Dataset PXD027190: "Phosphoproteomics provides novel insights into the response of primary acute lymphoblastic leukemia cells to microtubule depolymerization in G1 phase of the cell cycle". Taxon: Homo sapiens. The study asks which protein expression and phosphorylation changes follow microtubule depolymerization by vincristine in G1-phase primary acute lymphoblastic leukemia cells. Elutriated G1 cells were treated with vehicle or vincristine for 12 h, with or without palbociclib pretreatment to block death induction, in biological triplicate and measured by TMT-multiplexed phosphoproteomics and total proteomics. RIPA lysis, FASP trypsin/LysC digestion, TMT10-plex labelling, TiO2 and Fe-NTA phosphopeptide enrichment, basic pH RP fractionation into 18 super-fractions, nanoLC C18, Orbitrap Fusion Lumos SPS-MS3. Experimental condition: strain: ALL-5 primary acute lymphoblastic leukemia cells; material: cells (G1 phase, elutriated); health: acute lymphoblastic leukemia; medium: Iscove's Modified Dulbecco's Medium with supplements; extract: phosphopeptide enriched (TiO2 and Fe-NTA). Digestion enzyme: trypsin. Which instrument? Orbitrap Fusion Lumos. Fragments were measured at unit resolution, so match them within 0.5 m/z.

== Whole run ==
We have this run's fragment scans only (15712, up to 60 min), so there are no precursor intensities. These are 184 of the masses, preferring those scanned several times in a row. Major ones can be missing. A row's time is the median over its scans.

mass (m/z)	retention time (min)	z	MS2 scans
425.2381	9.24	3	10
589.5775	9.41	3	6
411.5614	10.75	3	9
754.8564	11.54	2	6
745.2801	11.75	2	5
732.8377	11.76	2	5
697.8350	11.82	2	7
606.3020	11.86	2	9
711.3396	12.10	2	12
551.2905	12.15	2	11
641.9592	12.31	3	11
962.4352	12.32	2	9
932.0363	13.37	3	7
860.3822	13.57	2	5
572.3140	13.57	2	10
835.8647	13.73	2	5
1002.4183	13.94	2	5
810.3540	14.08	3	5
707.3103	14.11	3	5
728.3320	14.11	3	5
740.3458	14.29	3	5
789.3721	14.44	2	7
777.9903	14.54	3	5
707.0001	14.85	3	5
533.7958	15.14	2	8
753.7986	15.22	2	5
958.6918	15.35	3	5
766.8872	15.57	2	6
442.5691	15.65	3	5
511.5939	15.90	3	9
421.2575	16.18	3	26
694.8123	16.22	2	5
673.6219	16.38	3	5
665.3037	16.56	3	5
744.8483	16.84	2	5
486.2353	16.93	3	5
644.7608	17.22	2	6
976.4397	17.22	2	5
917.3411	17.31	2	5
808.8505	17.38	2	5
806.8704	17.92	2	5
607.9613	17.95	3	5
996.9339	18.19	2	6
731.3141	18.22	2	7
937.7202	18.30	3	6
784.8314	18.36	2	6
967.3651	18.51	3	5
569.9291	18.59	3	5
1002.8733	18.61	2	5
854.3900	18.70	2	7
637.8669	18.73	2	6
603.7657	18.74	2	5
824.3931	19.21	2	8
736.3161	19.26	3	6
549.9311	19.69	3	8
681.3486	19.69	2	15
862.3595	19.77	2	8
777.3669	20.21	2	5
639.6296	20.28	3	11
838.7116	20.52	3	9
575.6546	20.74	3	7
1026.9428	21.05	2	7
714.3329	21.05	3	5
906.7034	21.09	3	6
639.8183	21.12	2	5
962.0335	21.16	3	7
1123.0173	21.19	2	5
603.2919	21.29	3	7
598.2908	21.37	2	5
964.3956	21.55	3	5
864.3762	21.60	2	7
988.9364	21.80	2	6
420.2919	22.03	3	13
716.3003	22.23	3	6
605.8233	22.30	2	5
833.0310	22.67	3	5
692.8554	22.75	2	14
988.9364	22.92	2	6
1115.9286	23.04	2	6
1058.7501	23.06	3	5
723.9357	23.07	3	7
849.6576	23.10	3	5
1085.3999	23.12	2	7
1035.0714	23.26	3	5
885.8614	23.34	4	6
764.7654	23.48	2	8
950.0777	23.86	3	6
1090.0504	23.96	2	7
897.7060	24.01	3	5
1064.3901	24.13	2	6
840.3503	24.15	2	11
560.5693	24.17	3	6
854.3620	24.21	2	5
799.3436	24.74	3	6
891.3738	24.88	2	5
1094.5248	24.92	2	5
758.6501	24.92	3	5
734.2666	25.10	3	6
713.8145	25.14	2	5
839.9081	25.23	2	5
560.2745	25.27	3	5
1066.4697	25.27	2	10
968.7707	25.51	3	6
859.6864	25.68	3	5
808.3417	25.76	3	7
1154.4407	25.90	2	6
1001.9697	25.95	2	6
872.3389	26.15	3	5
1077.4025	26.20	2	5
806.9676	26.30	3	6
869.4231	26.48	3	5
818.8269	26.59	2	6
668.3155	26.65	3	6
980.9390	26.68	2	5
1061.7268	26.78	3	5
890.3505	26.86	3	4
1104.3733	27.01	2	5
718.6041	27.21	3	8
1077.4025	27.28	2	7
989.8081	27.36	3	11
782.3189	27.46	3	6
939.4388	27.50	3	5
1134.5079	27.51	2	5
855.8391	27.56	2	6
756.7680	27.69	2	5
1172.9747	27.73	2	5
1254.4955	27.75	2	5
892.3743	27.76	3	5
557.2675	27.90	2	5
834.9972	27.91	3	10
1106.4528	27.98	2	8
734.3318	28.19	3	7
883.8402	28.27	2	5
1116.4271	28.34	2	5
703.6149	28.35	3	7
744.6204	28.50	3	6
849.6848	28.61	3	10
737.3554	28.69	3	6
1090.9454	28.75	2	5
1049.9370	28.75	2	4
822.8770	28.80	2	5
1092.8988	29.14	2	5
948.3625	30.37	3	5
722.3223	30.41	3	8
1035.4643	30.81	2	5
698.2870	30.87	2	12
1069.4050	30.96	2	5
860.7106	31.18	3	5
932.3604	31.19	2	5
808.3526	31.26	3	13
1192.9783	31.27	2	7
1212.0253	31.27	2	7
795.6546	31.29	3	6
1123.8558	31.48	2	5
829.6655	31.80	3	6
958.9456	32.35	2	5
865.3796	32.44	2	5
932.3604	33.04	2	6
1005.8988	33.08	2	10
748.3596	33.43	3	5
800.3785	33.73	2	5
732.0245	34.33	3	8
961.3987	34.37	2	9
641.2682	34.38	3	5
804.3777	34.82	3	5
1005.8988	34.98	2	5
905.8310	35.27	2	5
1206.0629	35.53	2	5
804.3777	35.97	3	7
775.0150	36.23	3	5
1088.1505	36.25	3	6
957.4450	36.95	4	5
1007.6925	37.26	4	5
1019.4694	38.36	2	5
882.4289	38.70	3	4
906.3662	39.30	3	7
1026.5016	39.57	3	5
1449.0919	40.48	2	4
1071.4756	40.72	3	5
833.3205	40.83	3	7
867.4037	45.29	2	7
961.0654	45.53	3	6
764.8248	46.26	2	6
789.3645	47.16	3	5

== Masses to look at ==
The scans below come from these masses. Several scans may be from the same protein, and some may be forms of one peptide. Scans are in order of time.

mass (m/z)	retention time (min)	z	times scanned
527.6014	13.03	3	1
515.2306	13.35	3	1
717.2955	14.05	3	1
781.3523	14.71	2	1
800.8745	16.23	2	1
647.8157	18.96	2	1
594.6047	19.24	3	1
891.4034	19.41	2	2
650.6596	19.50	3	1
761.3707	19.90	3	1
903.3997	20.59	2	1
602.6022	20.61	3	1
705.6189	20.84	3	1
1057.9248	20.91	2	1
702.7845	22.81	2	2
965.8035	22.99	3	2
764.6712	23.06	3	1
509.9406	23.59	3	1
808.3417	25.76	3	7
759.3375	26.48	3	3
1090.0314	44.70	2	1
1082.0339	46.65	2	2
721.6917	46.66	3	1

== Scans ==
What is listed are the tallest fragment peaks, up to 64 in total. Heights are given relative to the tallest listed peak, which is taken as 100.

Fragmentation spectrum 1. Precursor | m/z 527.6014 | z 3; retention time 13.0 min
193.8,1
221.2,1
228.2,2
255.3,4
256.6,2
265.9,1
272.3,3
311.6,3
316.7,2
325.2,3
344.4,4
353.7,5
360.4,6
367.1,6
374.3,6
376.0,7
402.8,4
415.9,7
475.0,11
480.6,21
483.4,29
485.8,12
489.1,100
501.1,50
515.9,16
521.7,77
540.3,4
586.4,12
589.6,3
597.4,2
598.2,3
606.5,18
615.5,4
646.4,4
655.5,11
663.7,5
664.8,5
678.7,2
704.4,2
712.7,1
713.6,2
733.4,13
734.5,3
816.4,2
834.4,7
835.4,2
Putative peptide: [TMT6plex]-RS[Phospho]GHTFTVNPR
Est. probability: 99%
From: Phostensin (PPP1R18, Q6NYC8)
Fragment annotation: 272.3: y2, 325.2: b4-H3PO4++, 374.3: b4++, 376.0: b5-H3PO4++, 489.1: b6-H2O++, 521.7: prec-H2O+++, 586.4: y5, 606.5: b9-H3PO4++, 655.5: b9++, 733.4: y6, 734.5: y6 isotope, 834.4: y7, 835.4: y7 isotope

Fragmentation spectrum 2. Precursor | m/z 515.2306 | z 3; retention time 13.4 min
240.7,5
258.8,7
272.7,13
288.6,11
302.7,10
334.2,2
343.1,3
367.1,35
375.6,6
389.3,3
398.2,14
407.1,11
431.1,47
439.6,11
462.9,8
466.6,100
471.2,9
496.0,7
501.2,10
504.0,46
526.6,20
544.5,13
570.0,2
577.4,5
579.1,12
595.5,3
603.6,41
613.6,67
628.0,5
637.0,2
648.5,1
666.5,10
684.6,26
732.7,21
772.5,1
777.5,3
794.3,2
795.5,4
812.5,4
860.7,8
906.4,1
Putative peptide: [TMT6plex]-C[Carbamidomethyl]GGVEQASSS[Phospho]PR
Est. probability: 75%
Also possible: [TMT6plex]-C[Carbamidomethyl]GGVEQASS[Phospho]SPR (15%); [TMT6plex]-C[Carbamidomethyl]GGVEQAS[Phospho]SSPR (10%)
From: Zinc finger MYM-type protein 4 (ZMYM4, Q5VZL5)
Fragment annotation under the best match: 272.7: y2, 343.1: y6++, 367.1: b5++, 407.1: y7++, 431.1: b6++, 439.6: y3, 466.6: b7++, 526.6: y4, 544.5: b9-H2O++, 595.5: y5-H2O, 603.6: b4, 613.6: y5, 628.0: b10-H2O++, 666.5: y6-H2O, 684.6: y6, 732.7: b5, 812.5: y7, 860.7: b6

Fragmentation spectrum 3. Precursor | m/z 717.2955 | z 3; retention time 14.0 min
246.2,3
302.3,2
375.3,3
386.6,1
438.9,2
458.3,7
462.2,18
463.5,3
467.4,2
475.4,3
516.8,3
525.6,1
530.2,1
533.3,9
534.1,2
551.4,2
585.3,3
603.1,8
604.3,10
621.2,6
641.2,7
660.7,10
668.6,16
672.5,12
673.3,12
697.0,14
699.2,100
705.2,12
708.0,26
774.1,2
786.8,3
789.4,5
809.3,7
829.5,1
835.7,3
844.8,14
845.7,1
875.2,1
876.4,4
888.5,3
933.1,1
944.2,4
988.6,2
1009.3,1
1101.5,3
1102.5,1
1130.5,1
Putative peptide: [TMT6plex]-SSAQADSGSS[Phospho]DDEAASEAR
Est. probability: 70%
Also possible: [TMT6plex]-SSAQADSGS[Phospho]SDDEAASEAR (25%)
From: Interferon-related developmental regulator 2 (IFRD2, Q12894)
Fragment annotation under the best match: 246.2: y2, 375.3: y3, 462.2: y4, 475.4: b3, 516.8: y10-H3PO4++, 533.3: y5, 534.1: y5 isotope, 604.3: y6, 660.7: b12-H3PO4++, 672.5: y13-H2O++, 789.4: b6, 809.3: b14++, 844.8: b15++, 876.4: b7, 888.5: b16++

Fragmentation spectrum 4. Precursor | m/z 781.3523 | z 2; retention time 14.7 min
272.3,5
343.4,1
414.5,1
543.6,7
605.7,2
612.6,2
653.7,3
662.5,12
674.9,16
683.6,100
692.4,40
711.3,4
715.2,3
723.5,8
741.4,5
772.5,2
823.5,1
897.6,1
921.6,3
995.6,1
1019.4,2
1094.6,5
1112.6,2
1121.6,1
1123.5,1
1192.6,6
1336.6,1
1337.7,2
Putative peptide: [TMT6plex]-LAES[Phospho]REQS[Phospho]PR
Est. probability: 99%
From: Phostensin (PPP1R18, Q6NYC8)
Fragment annotation: 272.3: y2, 543.6: b3, 612.6: b4-H3PO4, 692.4: b4-H2O, 897.6: b6-H3PO4, 921.6: y7-H3PO4, 995.6: b6, 1121.6: y9-H3PO4, 1192.6: b8-H3PO4

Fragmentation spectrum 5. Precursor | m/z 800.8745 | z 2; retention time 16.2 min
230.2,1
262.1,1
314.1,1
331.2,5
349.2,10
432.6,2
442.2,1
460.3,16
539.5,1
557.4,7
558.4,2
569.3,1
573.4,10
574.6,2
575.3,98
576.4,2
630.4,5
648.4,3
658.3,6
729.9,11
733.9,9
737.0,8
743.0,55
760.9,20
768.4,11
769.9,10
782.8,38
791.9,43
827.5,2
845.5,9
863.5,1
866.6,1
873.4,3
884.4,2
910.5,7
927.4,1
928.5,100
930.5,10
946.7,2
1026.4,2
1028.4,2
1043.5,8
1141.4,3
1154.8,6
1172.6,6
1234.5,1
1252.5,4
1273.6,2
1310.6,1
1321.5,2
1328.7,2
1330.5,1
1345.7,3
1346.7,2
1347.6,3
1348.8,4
Putative peptide: [TMT6plex]-TELGSQT[Phospho]PESSR
Est. probability: 95%
From: KAT8 regulatory NSL complex subunit 2 (KANSL2, Q9H9L4)
Fragment annotation: 349.2: y3, 460.3: b2, 557.4: y5-H2O, 558.4: y5-H2O isotope, 573.4: b3, 574.6: b3 isotope, 575.3: y5, 576.4: y5 isotope, 630.4: b4, 658.3: y6-H3PO4, 791.9: prec-H2O++, 827.5: b6-H2O, 845.5: b6, 873.4: y8-H3PO4, 928.5: b7-H3PO4, 930.5: y9-H3PO4, 1043.5: y10-H3PO4, 1141.4: y10, 1154.8: b9-H3PO4, 1172.6: y11-H3PO4, 1321.5: b10-H2O, 1328.7: b11-H3PO4

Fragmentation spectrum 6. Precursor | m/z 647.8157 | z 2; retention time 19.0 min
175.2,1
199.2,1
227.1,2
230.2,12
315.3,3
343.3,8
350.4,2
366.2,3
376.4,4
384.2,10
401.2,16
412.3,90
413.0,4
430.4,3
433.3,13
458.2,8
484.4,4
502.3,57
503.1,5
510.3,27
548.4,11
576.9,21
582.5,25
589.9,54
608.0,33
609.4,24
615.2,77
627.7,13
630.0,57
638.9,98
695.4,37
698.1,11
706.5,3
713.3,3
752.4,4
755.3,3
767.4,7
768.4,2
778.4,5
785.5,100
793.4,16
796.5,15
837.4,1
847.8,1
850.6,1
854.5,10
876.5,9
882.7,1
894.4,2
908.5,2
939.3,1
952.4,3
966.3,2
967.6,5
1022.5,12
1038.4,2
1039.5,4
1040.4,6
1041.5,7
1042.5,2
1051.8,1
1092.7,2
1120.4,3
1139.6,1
Putative peptide: [TMT6plex]-LS[Phospho]PGETPER
Est. probability: 99%
From: Phostensin (PPP1R18, Q6NYC8)
Fragment annotation: 175.2: y1, 315.3: a1, 343.3: b1, 384.2: y3-NH3 or y7-H2O++, 401.2: y3, 412.3: b2-H3PO4, 484.4: y4-H2O, 502.3: y4, 503.1: y4 isotope, 510.3: b2, 638.9: prec-H2O++, 695.4: b5-H3PO4, 767.4: y7-H2O, 785.5: y7, 793.4: b5, 796.5: b6-H3PO4, 854.5: y8-H3PO4, 876.5: b6-H2O, 894.4: b6, 952.4: y8, 1022.5: b8-H3PO4

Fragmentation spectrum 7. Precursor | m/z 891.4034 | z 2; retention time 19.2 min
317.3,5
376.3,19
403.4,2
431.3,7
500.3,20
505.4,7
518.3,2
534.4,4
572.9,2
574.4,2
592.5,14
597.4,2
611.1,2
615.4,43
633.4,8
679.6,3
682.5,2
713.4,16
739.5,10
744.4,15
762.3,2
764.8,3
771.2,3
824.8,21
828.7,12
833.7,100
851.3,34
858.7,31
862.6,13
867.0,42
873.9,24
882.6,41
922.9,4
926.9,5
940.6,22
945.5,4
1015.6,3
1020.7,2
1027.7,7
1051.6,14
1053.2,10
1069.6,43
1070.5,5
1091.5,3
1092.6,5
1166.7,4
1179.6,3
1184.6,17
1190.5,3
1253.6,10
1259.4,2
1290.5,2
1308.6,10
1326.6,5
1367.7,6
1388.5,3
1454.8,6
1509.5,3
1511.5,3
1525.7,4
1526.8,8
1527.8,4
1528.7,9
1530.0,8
Putative peptide: [TMT6plex]-SNSDES[Phospho]NFSEK[TMT6plex]
Est. probability: 55%
Also possible: [TMT6plex]-SNS[Phospho]DESNFSEK[TMT6plex] (45%)
From: B-cell lymphoma/leukemia 10 (BCL10, O95999)
Fragment annotation under the best match: 317.3: b1, 376.3: y1, 403.4: a2, 431.3: b2, 500.3: b3-H2O, 505.4: y2, 518.3: b3, 574.4: y3-H2O, 592.5: y3, 615.4: b4-H2O, 633.4: b4, 739.5: y4, 744.4: b5-H2O, 762.3: b5, 882.6: prec-H2O++, 945.5: b7-H3PO4, 1020.7: y6, 1051.6: y7-H3PO4, 1092.6: b8-H3PO4, 1166.7: y8-H3PO4, 1179.6: b9-H3PO4, 1190.5: b8, 1253.6: y9-H3PO4, 1308.6: b10-H3PO4, 1367.7: y10-H3PO4, 1388.5: b10-H2O

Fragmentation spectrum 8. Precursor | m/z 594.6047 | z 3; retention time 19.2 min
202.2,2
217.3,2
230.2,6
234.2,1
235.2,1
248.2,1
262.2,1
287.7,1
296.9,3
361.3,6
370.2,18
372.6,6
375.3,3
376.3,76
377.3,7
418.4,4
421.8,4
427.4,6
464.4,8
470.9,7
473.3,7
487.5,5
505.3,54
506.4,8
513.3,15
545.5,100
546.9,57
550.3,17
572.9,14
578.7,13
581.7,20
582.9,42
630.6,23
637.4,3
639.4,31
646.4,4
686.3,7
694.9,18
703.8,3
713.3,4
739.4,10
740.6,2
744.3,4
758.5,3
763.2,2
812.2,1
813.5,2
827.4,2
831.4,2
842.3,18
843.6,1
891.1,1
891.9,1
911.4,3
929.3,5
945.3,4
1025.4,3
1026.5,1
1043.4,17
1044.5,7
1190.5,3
Putative peptide: [TMT6plex]-SNS[Phospho]DESNFSEK[TMT6plex]
Est. probability: 60%
Also possible: [TMT6plex]-S[Phospho]NSDESNFSEK[TMT6plex] (35%)
From: B-cell lymphoma/leukemia 10 (BCL10, O95999)
Fragment annotation under the best match: 296.9: y3++, 370.2: y4++, 372.6: b5-H3PO4++, 376.3: y1, 377.3: y1 isotope, 418.4: y5-H2O++, 421.8: b5++, 427.4: y5++, 470.9: y6++, 473.3: b7-H3PO4++, 505.3: y2, 506.4: y2 isotope, 513.3: b7-H2O++, 546.9: b8-H3PO4++, 630.6: b9-H2O++ or b9-NH3++, 639.4: b9++, 694.9: b10-H2O++, 703.8: b10++, 713.3: b4, 739.4: y4, 740.6: y4 isotope, 744.3: b5-H3PO4, 831.4: b6-H3PO4, 842.3: b5, 911.4: b6-H2O, 929.3: b6, 1025.4: b7-H2O, 1026.5: b7-H2O isotope, 1043.4: b7, 1044.5: b7 isotope, 1190.5: b8

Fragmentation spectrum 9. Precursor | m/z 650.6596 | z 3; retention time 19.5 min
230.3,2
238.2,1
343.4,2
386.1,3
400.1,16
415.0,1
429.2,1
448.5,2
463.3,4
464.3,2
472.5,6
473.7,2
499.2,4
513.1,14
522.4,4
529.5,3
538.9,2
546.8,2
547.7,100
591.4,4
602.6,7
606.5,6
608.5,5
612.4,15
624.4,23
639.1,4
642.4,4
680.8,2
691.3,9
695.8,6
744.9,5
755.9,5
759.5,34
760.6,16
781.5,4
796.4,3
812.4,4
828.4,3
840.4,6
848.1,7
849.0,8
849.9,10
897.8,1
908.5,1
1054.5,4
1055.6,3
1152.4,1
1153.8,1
Putative peptide: [TMT6plex]-LEGIRPES[Phospho]PAQGSGSR
Est. probability: 99%
From: Paladin (PALD1, Q9ULE6)
Fragment annotation: 343.4: b1, 400.1: b5++, 463.3: y5, 464.3: y5 isotope, 472.5: b2, 473.7: b2 isotope, 513.1: b7++, 529.5: b3, 547.7: b8-H3PO4++, 591.4: y6, 624.4: b4-H2O, 642.4: b4, 691.3: y14-H3PO4++, 695.8: b11-H3PO4++, 759.5: y8, 760.6: y8 isotope, 781.5: b5-NH3, 796.4: b14-H3PO4++, 828.4: y9-H3PO4, 1054.5: y11-H3PO4

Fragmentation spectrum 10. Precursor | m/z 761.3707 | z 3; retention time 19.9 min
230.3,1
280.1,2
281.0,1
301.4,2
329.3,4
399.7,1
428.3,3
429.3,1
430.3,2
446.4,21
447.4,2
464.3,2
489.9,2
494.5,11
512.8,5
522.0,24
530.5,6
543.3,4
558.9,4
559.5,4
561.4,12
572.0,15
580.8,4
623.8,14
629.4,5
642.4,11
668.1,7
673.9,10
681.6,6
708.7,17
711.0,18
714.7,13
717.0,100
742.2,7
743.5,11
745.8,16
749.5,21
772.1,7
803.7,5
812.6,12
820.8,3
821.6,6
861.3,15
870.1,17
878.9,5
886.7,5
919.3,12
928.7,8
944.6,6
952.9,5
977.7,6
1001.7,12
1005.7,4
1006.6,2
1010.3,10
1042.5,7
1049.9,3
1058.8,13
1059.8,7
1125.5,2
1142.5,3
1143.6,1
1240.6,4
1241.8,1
Putative peptide: [TMT6plex]-VPTDREDS[Phospho]QRIDDLSAR
Est. probability: 99%
From: Semaphorin-4D (SEMA4D, Q92854)
Fragment annotation: 329.3: b1, 428.3: y4-H2O, 429.3: y4-H2O isotope, 446.4: y4, 447.4: y4 isotope, 522.0: b7++, 543.3: y5-H2O, 561.4: y5, 572.0: y10-H3PO4++, 629.4: y11-H3PO4++, 642.4: b4, 772.1: y13-H3PO4++, 812.6: b12-H3PO4++ or y13-NH3++, 820.8: y13++, 861.3: b12++, 870.1: b13-H3PO4++ or y14-NH3++, 919.3: b13++, 977.7: y16++, 1005.7: b16-H3PO4++, 1010.3: b15-H2O++, 1042.5: b7, 1240.6: y10

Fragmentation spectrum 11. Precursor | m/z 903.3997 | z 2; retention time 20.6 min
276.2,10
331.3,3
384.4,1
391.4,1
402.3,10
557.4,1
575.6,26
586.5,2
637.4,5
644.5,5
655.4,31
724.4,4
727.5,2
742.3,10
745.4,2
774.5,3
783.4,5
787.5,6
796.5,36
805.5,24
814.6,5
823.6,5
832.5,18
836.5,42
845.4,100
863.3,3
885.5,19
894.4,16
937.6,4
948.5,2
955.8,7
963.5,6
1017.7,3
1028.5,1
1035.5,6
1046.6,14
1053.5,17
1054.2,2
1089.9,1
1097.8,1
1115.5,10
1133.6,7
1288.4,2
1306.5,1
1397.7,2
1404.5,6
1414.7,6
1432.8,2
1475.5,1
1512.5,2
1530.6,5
Putative peptide: [TMT6plex]-TAPSS[Phospho]PLTS[Phospho]PSDTR
Est. probability: 95%
From: Testis-expressed protein 2 (TEX2, Q8IWB9)
Fragment annotation: 276.2: y2, 331.3: b1, 402.3: b2, 644.5: y6-H3PO4, 655.4: b5-H3PO4, 724.4: y6-H2O, 742.3: y6, 745.4: y7-H3PO4, 832.5: b6-H2O, 894.4: prec-H2O++, 963.5: b7, 1035.5: y9-H2O, 1046.6: b8-H2O, 1053.5: y9, 1133.6: b9-H3PO4, 1306.5: y12-H3PO4, 1397.7: b11-H2O, 1404.5: y12, 1432.8: b12-H3PO4, 1530.6: b12

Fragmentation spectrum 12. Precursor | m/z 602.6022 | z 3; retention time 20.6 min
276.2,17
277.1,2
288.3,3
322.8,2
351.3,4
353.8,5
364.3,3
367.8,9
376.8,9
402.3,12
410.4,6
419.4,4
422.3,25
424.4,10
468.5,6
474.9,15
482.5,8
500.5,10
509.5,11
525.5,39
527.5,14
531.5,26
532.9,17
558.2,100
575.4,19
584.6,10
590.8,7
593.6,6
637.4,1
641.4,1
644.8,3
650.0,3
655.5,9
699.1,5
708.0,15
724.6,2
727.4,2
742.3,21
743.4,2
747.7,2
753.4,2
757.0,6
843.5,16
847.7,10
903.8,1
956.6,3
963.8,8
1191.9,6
Same neutral mass as scan 11, in a different charge state and at about the same time. Shared peaks include scan 11's b2, y2 and y6.
Putative peptide: [TMT6plex]-TAPSS[Phospho]PLTS[Phospho]PSDTR
Est. probability: 70%
Also possible: [TMT6plex]-TAPS[Phospho]SPLTS[Phospho]PSDTR (25%)
From: Testis-expressed protein 2 (TEX2, Q8IWB9)
Fragment annotation under the best match: 276.2: y2, 288.3: y5++, 376.8: b6-H3PO4++, 402.3: b2, 422.3: y7++, 482.5: b7++, 527.5: y9++, 532.9: b8++, 575.4: y5, 655.5: b5-H3PO4, 742.3: y6, 743.4: y6 isotope, 753.4: b5, 757.0: b12-H2O++, 843.5: y7, 956.6: y8

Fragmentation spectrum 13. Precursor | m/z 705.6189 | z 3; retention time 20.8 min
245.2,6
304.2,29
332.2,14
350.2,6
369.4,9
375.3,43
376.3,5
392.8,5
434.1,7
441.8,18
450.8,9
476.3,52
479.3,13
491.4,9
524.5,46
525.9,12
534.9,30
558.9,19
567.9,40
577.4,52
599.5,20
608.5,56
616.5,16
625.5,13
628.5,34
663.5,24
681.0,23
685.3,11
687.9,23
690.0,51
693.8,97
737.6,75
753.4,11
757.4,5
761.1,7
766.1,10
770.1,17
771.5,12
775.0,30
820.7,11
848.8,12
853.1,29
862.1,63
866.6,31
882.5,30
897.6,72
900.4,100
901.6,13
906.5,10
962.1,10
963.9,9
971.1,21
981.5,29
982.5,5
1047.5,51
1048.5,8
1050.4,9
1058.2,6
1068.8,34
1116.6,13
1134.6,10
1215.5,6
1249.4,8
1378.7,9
Putative peptide: [TMT6plex]-SS[Phospho]ADTEFSDEC[Carbamidomethyl]TTAER
Est. probability: 70%
Also possible: [TMT6plex]-S[Phospho]SADTEFSDEC[Carbamidomethyl]TTAER (25%)
From: 3'-5' RNA helicase YTHDC2 (YTHDC2, Q9H6S0)
Fragment annotation under the best match: 304.2: y2, 369.4: y6++, 375.3: y3, 376.3: y3 isotope, 434.1: y7++, 450.8: b6++, 476.3: y4, 491.4: y8++, 524.5: b7++, 525.9: y9-H2O++, 534.9: y9++, 558.9: b8-H2O++, 567.9: b8++, 577.4: y5, 599.5: y10-H2O++, 608.5: y10++, 616.5: b9-H2O++, 625.5: b9++, 681.0: b10-H2O++, 690.0: b10++, 753.4: b5-H2O, 761.1: b11-H2O++, 770.1: b11++, 771.5: b5 or b12-H3PO4++, 820.7: b12++, 862.1: b13-H2O++, 866.6: y7, 897.6: b14-H2O++, 900.4: b6, 901.6: b6 isotope, 906.5: b14++, 962.1: b15-H2O++, 971.1: b15++, 981.5: y8, 982.5: y8 isotope, 1047.5: b7, 1048.5: b7 isotope, 1134.6: b8, 1215.5: y10, 1249.4: b9, 1378.7: b10

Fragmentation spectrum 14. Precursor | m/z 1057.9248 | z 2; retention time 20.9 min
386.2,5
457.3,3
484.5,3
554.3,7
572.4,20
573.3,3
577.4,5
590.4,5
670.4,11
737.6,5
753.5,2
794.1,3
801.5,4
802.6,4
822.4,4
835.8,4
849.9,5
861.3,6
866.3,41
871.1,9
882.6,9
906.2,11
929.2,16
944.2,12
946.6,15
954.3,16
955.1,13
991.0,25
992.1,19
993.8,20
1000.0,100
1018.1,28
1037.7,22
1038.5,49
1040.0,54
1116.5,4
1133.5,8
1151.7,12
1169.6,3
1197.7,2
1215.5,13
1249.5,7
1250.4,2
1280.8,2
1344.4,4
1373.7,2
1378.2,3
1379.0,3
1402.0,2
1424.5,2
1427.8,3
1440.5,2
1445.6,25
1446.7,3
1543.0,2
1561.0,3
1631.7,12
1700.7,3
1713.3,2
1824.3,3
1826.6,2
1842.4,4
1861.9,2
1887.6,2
Putative peptide: [TMT6plex]-SS[Phospho]ADTEFSDEC[Carbamidomethyl]TTAER
Est. probability: 65%
Also possible: [TMT6plex]-S[Phospho]SADTEFSDEC[Carbamidomethyl]TTAER (35%)
From: 3'-5' RNA helicase YTHDC2 (YTHDC2, Q9H6S0)
Fragment annotation under the best match: 386.2: b2-H3PO4, 457.3: b3-H3PO4, 572.4: b4-H3PO4, 573.3: b4-H3PO4 isotope, 577.4: y5, 670.4: b4, 866.3: y7, 1116.5: b8-H2O, 1215.5: y10, 1249.5: b9, 1250.4: b9 isotope, 1344.4: y11, 1440.5: b11-H3PO4, 1445.6: y12, 1446.7: y12 isotope, 1631.7: y14, 1700.7: y15-H3PO4

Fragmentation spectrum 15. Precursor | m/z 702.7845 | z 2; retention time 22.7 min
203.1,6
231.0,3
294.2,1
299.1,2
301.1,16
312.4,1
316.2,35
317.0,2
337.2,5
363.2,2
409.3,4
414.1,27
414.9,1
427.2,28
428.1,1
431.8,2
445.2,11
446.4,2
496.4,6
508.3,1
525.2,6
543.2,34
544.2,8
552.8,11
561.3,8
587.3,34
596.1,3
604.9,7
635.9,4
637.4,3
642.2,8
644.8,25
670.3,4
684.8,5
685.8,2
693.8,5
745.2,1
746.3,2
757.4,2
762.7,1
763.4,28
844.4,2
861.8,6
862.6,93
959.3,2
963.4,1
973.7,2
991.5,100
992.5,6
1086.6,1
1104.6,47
Putative peptide: [TMT6plex]-SEDSDVELS[Phospho]D
Est. probability: 99%
From: Zinc finger MYM-type protein 4 (ZMYM4, Q5VZL5)
Fragment annotation: 203.1: y2-H3PO4, 301.1: y2, 316.2: y3-H3PO4, 414.1: y3, 445.2: y4-H3PO4, 525.2: y4-H2O, 543.2: y4, 561.3: b3, 587.3: b9-H3PO4++, 642.2: y5, 693.8: prec-H2O++, 746.3: y7-H3PO4, 763.4: b5, 991.5: b7, 992.5: b7 isotope, 1086.6: b8-H2O, 1104.6: b8

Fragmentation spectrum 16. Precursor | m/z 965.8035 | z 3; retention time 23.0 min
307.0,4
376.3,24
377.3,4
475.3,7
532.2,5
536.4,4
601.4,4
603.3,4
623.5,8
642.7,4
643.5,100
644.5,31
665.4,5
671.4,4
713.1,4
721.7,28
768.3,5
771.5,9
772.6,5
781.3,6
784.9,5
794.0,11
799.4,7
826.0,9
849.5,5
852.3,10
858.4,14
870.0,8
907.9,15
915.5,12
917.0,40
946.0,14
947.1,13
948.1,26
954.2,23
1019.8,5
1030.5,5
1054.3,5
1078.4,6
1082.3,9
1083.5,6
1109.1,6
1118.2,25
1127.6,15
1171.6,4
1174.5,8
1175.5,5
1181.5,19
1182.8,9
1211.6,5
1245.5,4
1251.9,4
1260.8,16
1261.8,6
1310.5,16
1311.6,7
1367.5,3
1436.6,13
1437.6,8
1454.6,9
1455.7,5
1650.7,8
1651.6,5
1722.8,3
Putative peptide: [TMT6plex]-AC[Carbamidomethyl]AS[Phospho]PSAQVEGSPVAGSDGSQPAVK[TMT6plex]
Est. probability: 85%
Also possible: [TMT6plex]-AC[Carbamidomethyl]ASPS[Phospho]AQVEGSPVAGSDGSQPAVK[TMT6plex] (10%)
From: Leucine-rich repeat and WD repeat-containing protein 1 (LRWD1, Q9UFC0)
Fragment annotation under the best match: 376.3: y1, 377.3: y1 isotope, 475.3: y2, 532.2: b3, 601.4: b4-H3PO4, 623.5: y11++, 643.5: y4, 644.5: y4 isotope, 721.7: y13++, 771.5: y5, 772.6: y5 isotope, 826.0: b14++, 852.3: b15-H2O++, 858.4: y6, 907.9: y17++, 915.5: y7, 954.2: b7, 1030.5: y8, 1082.3: b8, 1118.2: b21-H2O++, 1174.5: y10, 1181.5: b9, 1182.8: y22++, 1245.5: y11, 1260.8: b24++, 1310.5: b10, 1311.6: b10 isotope, 1367.5: b11, 1436.6: b12-H2O, 1437.6: b12-H2O isotope, 1454.6: b12, 1455.7: b12 isotope, 1650.7: b14, 1651.6: b14 isotope

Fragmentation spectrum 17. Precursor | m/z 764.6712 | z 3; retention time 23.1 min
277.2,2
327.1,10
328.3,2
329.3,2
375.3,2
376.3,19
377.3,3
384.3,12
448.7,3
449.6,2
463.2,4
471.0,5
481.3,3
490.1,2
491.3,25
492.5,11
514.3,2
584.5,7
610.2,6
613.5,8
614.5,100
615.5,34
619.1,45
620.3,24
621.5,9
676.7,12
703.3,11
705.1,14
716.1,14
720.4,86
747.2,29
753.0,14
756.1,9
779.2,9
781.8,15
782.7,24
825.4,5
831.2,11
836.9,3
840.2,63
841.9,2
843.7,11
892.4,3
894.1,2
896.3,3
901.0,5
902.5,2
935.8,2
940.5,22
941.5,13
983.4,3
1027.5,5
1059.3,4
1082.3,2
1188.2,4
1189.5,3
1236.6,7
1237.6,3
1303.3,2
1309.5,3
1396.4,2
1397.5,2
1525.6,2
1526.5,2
Putative peptide: [TMT6plex]-VDGIPNDSS[Phospho]DSEM[Oxidation]EDK[TMT6plex]
Est. probability: 95%
From: 3'-5' RNA helicase YTHDC2 (YTHDC2, Q9H6S0)
Fragment annotation: 376.3: y1, 377.3: y1 isotope, 384.3: y4++, 448.7: y5++, 491.3: y2, 584.5: y8-H3PO4++, 614.5: b4, 615.5: b4 isotope, 620.3: y3, 621.5: y3 isotope, 676.7: y9++, 825.4: b6, 836.9: b13++, 840.2: y12++, 892.4: b14-H2O++, 940.5: b7, 941.5: b7 isotope, 983.4: y6, 1027.5: b8, 1309.5: b10, 1525.6: b12, 1526.5: b12 isotope

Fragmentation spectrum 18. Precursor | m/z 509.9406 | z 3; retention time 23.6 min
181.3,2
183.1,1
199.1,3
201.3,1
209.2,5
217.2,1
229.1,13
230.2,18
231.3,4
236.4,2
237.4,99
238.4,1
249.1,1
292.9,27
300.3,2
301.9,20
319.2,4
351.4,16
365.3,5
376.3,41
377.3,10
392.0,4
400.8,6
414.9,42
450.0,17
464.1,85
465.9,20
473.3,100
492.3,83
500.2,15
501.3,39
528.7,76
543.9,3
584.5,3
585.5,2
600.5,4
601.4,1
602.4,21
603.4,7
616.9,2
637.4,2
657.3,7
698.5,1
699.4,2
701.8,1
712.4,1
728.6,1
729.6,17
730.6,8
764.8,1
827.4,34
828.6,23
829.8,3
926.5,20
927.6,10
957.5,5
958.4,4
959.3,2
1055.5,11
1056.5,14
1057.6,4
Putative peptide: [TMT6plex]-SLS[Phospho]TEVEPK[TMT6plex]
Est. probability: 50%
Also possible: [TMT6plex]-S[Phospho]LSTEVEPK[TMT6plex] (40%); [TMT6plex]-SLST[Phospho]EVEPK[TMT6plex] (10%)
From: Testis-expressed protein 2 (TEX2, Q8IWB9)
Fragment annotation under the best match: 237.4: y2++, 301.9: y3++, 351.4: y4++, 365.3: b5-H3PO4++, 376.3: y1, 377.3: y1 isotope, 414.9: b6-H3PO4++, 464.1: b6++, 473.3: y2, 501.3: y7-H3PO4++, 528.7: b7++, 584.5: y3-H2O, 602.4: y3, 603.4: y3 isotope, 827.4: b5, 828.6: b5 isotope, 926.5: b6, 927.6: b6 isotope, 957.5: b7-H3PO4, 1055.5: b7

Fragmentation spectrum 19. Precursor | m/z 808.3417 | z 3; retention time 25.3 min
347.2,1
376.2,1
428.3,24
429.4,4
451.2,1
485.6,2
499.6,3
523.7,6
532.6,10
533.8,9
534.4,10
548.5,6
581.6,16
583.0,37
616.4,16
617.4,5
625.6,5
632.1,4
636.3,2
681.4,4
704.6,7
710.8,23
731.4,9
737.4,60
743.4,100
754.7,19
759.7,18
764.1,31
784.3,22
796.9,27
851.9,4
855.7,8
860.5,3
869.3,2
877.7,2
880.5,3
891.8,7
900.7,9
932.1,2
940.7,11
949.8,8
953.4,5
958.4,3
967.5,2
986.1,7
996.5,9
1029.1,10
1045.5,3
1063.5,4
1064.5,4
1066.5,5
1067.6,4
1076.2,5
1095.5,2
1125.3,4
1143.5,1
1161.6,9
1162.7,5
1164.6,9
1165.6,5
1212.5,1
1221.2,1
Putative peptide: [TMT6plex]-S[Phospho]EQVFTC[Carbamidomethyl]S[Phospho]VC[Carbamidomethyl]QETFRR
Est. probability: 55%
From: Zinc finger and BTB domain-containing protein 48 (ZBTB48, P10074), if the peptide is right
Fragment annotation: 428.3: b2-H3PO4, 429.4: b2-H3PO4 isotope, 548.5: y8++, 581.6: b7++, 583.0: y9-H3PO4++, 632.1: y9++, 636.3: b3-H2O, 900.7: y14-H3PO4++ or b5, 940.7: y14-H2O++, 996.5: y7, 1063.5: b7-H3PO4, 1076.2: b15-H3PO4++, 1095.5: y8, 1161.6: b7, 1162.7: b7 isotope, 1164.6: y9-H3PO4, 1165.6: y9-H3PO4 isotope

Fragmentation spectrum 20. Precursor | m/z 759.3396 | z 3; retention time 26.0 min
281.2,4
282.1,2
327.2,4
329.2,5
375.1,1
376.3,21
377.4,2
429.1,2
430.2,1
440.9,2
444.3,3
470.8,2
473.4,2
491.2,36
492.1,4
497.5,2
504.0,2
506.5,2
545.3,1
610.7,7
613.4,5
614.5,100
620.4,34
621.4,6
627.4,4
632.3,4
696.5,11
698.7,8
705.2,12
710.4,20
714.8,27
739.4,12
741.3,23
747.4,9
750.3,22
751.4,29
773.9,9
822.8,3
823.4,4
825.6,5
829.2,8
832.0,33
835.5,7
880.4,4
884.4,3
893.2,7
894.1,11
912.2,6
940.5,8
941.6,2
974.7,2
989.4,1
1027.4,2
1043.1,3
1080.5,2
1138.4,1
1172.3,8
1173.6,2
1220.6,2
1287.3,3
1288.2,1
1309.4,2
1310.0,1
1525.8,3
Compared with scan 17, this peptide measures about 15.99 Da lighter. The peaks in common include that scan's b4, b6, b7, b8, y1, y2 and y3. Shifted by that mass, divided by the ion's charge: that scan's y5++ to 440.9, y12++ to 832.0.
Putative peptide: [TMT6plex]-VDGIPNDSS[Phospho]DSEMEDK[TMT6plex]
Est. probability: 65%
Also possible: [TMT6plex]-VDGIPNDS[Phospho]SDSEMEDK[TMT6plex] (15%); [TMT6plex]-VDGIPNDSSDS[Phospho]EMEDK[TMT6plex] (15%)
From: 3'-5' RNA helicase YTHDC2 (YTHDC2, Q9H6S0)
Fragment annotation under the best match: 329.2: b1, 376.3: y1, 377.4: y1 isotope, 440.9: y5++, 444.3: b2, 491.2: y2, 492.1: y2 isotope, 614.5: b4, 620.4: y3, 621.4: y3 isotope, 698.7: b11++, 714.8: b12-H3PO4++, 751.4: y4, 822.8: y12-H2O++, 825.6: b6, 832.0: y12++, 880.4: y5, 884.4: b14-H2O++, 940.5: b7, 941.6: b7 isotope, 1027.4: b8

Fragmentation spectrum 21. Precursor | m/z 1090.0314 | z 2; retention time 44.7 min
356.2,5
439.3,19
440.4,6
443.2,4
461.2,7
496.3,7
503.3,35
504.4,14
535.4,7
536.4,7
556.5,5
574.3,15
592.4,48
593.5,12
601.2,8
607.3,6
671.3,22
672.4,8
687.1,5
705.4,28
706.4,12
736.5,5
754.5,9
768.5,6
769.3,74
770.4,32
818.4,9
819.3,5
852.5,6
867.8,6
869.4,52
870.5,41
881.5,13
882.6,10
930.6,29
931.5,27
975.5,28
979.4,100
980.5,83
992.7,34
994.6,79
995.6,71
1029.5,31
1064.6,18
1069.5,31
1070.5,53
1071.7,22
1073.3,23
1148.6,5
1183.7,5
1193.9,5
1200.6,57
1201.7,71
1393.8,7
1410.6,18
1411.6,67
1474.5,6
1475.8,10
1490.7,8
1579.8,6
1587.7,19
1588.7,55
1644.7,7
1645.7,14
Putative peptide: [TMT6plex]-M[Oxidation]GS[Phospho]PAPLLPGDLLGGGSDSI
Est. probability: 99%
From: Trinucleotide repeat-containing gene 6B protein (TNRC6B, Q9UPQ9)
Fragment annotation: 461.2: y5-NH3, 503.3: b3-H3PO4, 504.4: b3-H3PO4 isotope, 574.3: y7-H2O, 592.4: y7, 593.5: y7 isotope, 601.2: b3, 671.3: b5-H3PO4, 672.4: b5-H3PO4 isotope, 705.4: y8, 706.4: y8 isotope, 768.5: b6-H3PO4, 769.3: b5, 770.4: b5 isotope, 818.4: y9, 819.3: y9 isotope, 881.5: b7-H3PO4, 979.4: b7, 994.6: b8-H3PO4, 1064.6: a8, 1148.6: b10-H3PO4, 1200.6: y13, 1410.6: y15, 1587.7: b13

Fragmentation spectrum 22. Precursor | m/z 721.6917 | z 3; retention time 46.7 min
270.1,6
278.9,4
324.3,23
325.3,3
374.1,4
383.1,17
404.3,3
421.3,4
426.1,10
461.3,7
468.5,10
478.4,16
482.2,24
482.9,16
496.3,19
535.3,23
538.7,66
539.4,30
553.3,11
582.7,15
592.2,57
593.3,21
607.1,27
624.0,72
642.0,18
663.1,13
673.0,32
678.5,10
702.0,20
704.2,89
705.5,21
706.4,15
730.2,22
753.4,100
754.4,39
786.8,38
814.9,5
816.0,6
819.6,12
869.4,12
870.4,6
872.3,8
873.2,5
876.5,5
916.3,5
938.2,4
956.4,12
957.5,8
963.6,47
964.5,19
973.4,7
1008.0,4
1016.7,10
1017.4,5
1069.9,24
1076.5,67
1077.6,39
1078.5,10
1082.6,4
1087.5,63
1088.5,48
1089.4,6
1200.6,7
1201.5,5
Relative to scan 21, this peptide measures about 15.99 Da lighter. Shared peaks include scan 21's y7, y8 and y13. Moved by the same mass: scan 21's b5 to 753.4, b7 to 963.6.
Putative peptide: [TMT6plex]-MGS[Phospho]PAPLLPGDLLGGGSDSI
Est. probability: 90%
From: Trinucleotide repeat-containing gene 6B protein (TNRC6B, Q9UPQ9)
Fragment annotation: 421.3: y4, 478.4: y5, 535.3: y6, 592.2: y7, 593.3: y7 isotope, 607.1: b10-H2O++, 705.5: y8, 730.2: b12++, 753.4: b5, 754.4: b5 isotope, 786.8: b13++, 814.9: b14++, 872.3: b16++, 963.6: b7, 964.5: b7 isotope, 1016.7: b19++, 1076.5: b8, 1077.6: b8 isotope, 1087.5: y12, 1088.5: y12 isotope, 1200.6: y13, 1201.5: y13 isotope

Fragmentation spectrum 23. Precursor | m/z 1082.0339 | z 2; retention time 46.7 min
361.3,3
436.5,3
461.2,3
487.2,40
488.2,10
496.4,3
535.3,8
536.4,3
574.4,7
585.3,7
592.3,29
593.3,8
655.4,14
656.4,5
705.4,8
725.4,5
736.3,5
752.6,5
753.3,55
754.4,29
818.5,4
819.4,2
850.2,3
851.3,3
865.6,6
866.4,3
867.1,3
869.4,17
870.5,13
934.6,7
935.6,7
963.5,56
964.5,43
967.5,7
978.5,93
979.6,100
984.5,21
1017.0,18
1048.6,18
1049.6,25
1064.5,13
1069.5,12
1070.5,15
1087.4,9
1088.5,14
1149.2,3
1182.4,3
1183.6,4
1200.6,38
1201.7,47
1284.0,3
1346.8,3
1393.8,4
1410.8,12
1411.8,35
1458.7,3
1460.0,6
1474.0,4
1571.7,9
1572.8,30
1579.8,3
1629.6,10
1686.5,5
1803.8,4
The same neutral mass as scan 22, at another charge and at about the same time. Shared peaks include scan 22's b5, b7, y6, y7, y8, y12 and y13.
Putative peptide: [TMT6plex]-MGS[Phospho]PAPLLPGDLLGGGSDSI
Est. probability: 99%
From: Trinucleotide repeat-containing gene 6B protein (TNRC6B, Q9UPQ9)
Fragment annotation: 361.3: b1, 461.2: y5-NH3, 487.2: b3-H3PO4, 488.2: b3-H3PO4 isotope, 535.3: y6, 536.4: y6 isotope, 574.4: y7-H2O, 585.3: b3, 592.3: y7, 593.3: y7 isotope, 655.4: b5-H3PO4, 656.4: b5-H3PO4 isotope, 705.4: y8, 725.4: a5, 736.3: b5-NH3, 753.3: b5, 754.4: b5 isotope, 818.5: y9, 819.4: y9 isotope, 850.2: b6, 865.6: b7-H3PO4, 963.5: b7, 964.5: b7 isotope, 978.5: b8-H3PO4, 1048.6: a8, 1069.5: y12-H2O, 1087.4: y12, 1200.6: y13, 1410.8: y15, 1458.7: b12, 1474.0: b13-H3PO4, 1571.7: b13

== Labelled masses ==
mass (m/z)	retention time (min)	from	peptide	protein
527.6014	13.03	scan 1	[TMT6plex]-RS[Phospho]GHTFTVNPR	PPP1R18
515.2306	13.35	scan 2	[TMT6plex]-C[Carbamidomethyl]GGVEQASSS[Phospho]PR (site uncertain)	ZMYM4
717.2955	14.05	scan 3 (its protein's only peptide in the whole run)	[TMT6plex]-SSAQADSGSS[Phospho]DDEAASEAR (site uncertain)	IFRD2 (rests on one peptide)
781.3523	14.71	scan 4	[TMT6plex]-LAES[Phospho]REQS[Phospho]PR	PPP1R18
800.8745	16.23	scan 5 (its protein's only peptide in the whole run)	[TMT6plex]-TELGSQT[Phospho]PESSR	KANSL2 (rests on one peptide)
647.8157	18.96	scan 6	[TMT6plex]-LS[Phospho]PGETPER	PPP1R18
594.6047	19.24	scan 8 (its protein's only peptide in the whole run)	[TMT6plex]-SNS[Phospho]DESNFSEK[TMT6plex] (site uncertain)	BCL10 (rests on one peptide)
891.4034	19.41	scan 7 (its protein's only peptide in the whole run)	[TMT6plex]-SNSDES[Phospho]NFSEK[TMT6plex] (site uncertain)	BCL10 (rests on one peptide)
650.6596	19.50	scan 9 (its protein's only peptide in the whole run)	[TMT6plex]-LEGIRPES[Phospho]PAQGSGSR	PALD1 (rests on one peptide)
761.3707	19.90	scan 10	[TMT6plex]-VPTDREDS[Phospho]QRIDDLSAR	SEMA4D
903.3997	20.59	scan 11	[TMT6plex]-TAPSS[Phospho]PLTS[Phospho]PSDTR	TEX2
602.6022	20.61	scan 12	[TMT6plex]-TAPSS[Phospho]PLTS[Phospho]PSDTR (site uncertain)	TEX2
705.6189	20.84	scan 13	[TMT6plex]-SS[Phospho]ADTEFSDEC[Carbamidomethyl]TTAER (site uncertain)	YTHDC2
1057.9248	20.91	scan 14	[TMT6plex]-SS[Phospho]ADTEFSDEC[Carbamidomethyl]TTAER (site uncertain)	YTHDC2
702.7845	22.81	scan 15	[TMT6plex]-SEDSDVELS[Phospho]D	ZMYM4
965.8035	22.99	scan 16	[TMT6plex]-AC[Carbamidomethyl]AS[Phospho]PSAQVEGSPVAGSDGSQPAVK[TMT6plex] (site uncertain)	LRWD1
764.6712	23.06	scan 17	[TMT6plex]-VDGIPNDSS[Phospho]DSEM[Oxidation]EDK[TMT6plex]	YTHDC2
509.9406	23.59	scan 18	[TMT6plex]-SLS[Phospho]TEVEPK[TMT6plex] (site uncertain)	TEX2
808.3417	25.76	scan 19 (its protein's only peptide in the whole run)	[TMT6plex]-S[Phospho]EQVFTC[Carbamidomethyl]S[Phospho]VC[Carbamidomethyl]QETFRR (uncertain)	ZBTB48, if the peptide is right (rests on one peptide)
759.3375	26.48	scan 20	[TMT6plex]-VDGIPNDSS[Phospho]DSEMEDK[TMT6plex] (site uncertain)	YTHDC2
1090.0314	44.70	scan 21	[TMT6plex]-M[Oxidation]GS[Phospho]PAPLLPGDLLGGGSDSI	TNRC6B
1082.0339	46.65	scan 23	[TMT6plex]-MGS[Phospho]PAPLLPGDLLGGGSDSI	TNRC6B
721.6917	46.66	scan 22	[TMT6plex]-MGS[Phospho]PAPLLPGDLLGGGSDSI	TNRC6B

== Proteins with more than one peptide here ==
- Scans 1, 4 and 6: 3 peptides of Phostensin (PPP1R18, Q6NYC8). These scans cover residues 194-202, 206-215 and 467-477 of its 613 residues.
- Scans 2 and 15: 2 peptides of Zinc finger MYM-type protein 4 (ZMYM4, Q5VZL5). These scans cover residues 1232-1243 and 1539-1548 of its 1548 residues.
- Scans 11, 12 and 18: 2 peptides of Testis-expressed protein 2 (TEX2, Q8IWB9). These scans cover residues 194-202 and 262-275 of its 1127 residues.
- Scans 13, 14, 17 and 20: 2 peptides of 3'-5' RNA helicase YTHDC2 (YTHDC2, Q9H6S0). These scans cover residues 1082-1097 and 1201-1216 of its 1430 residues.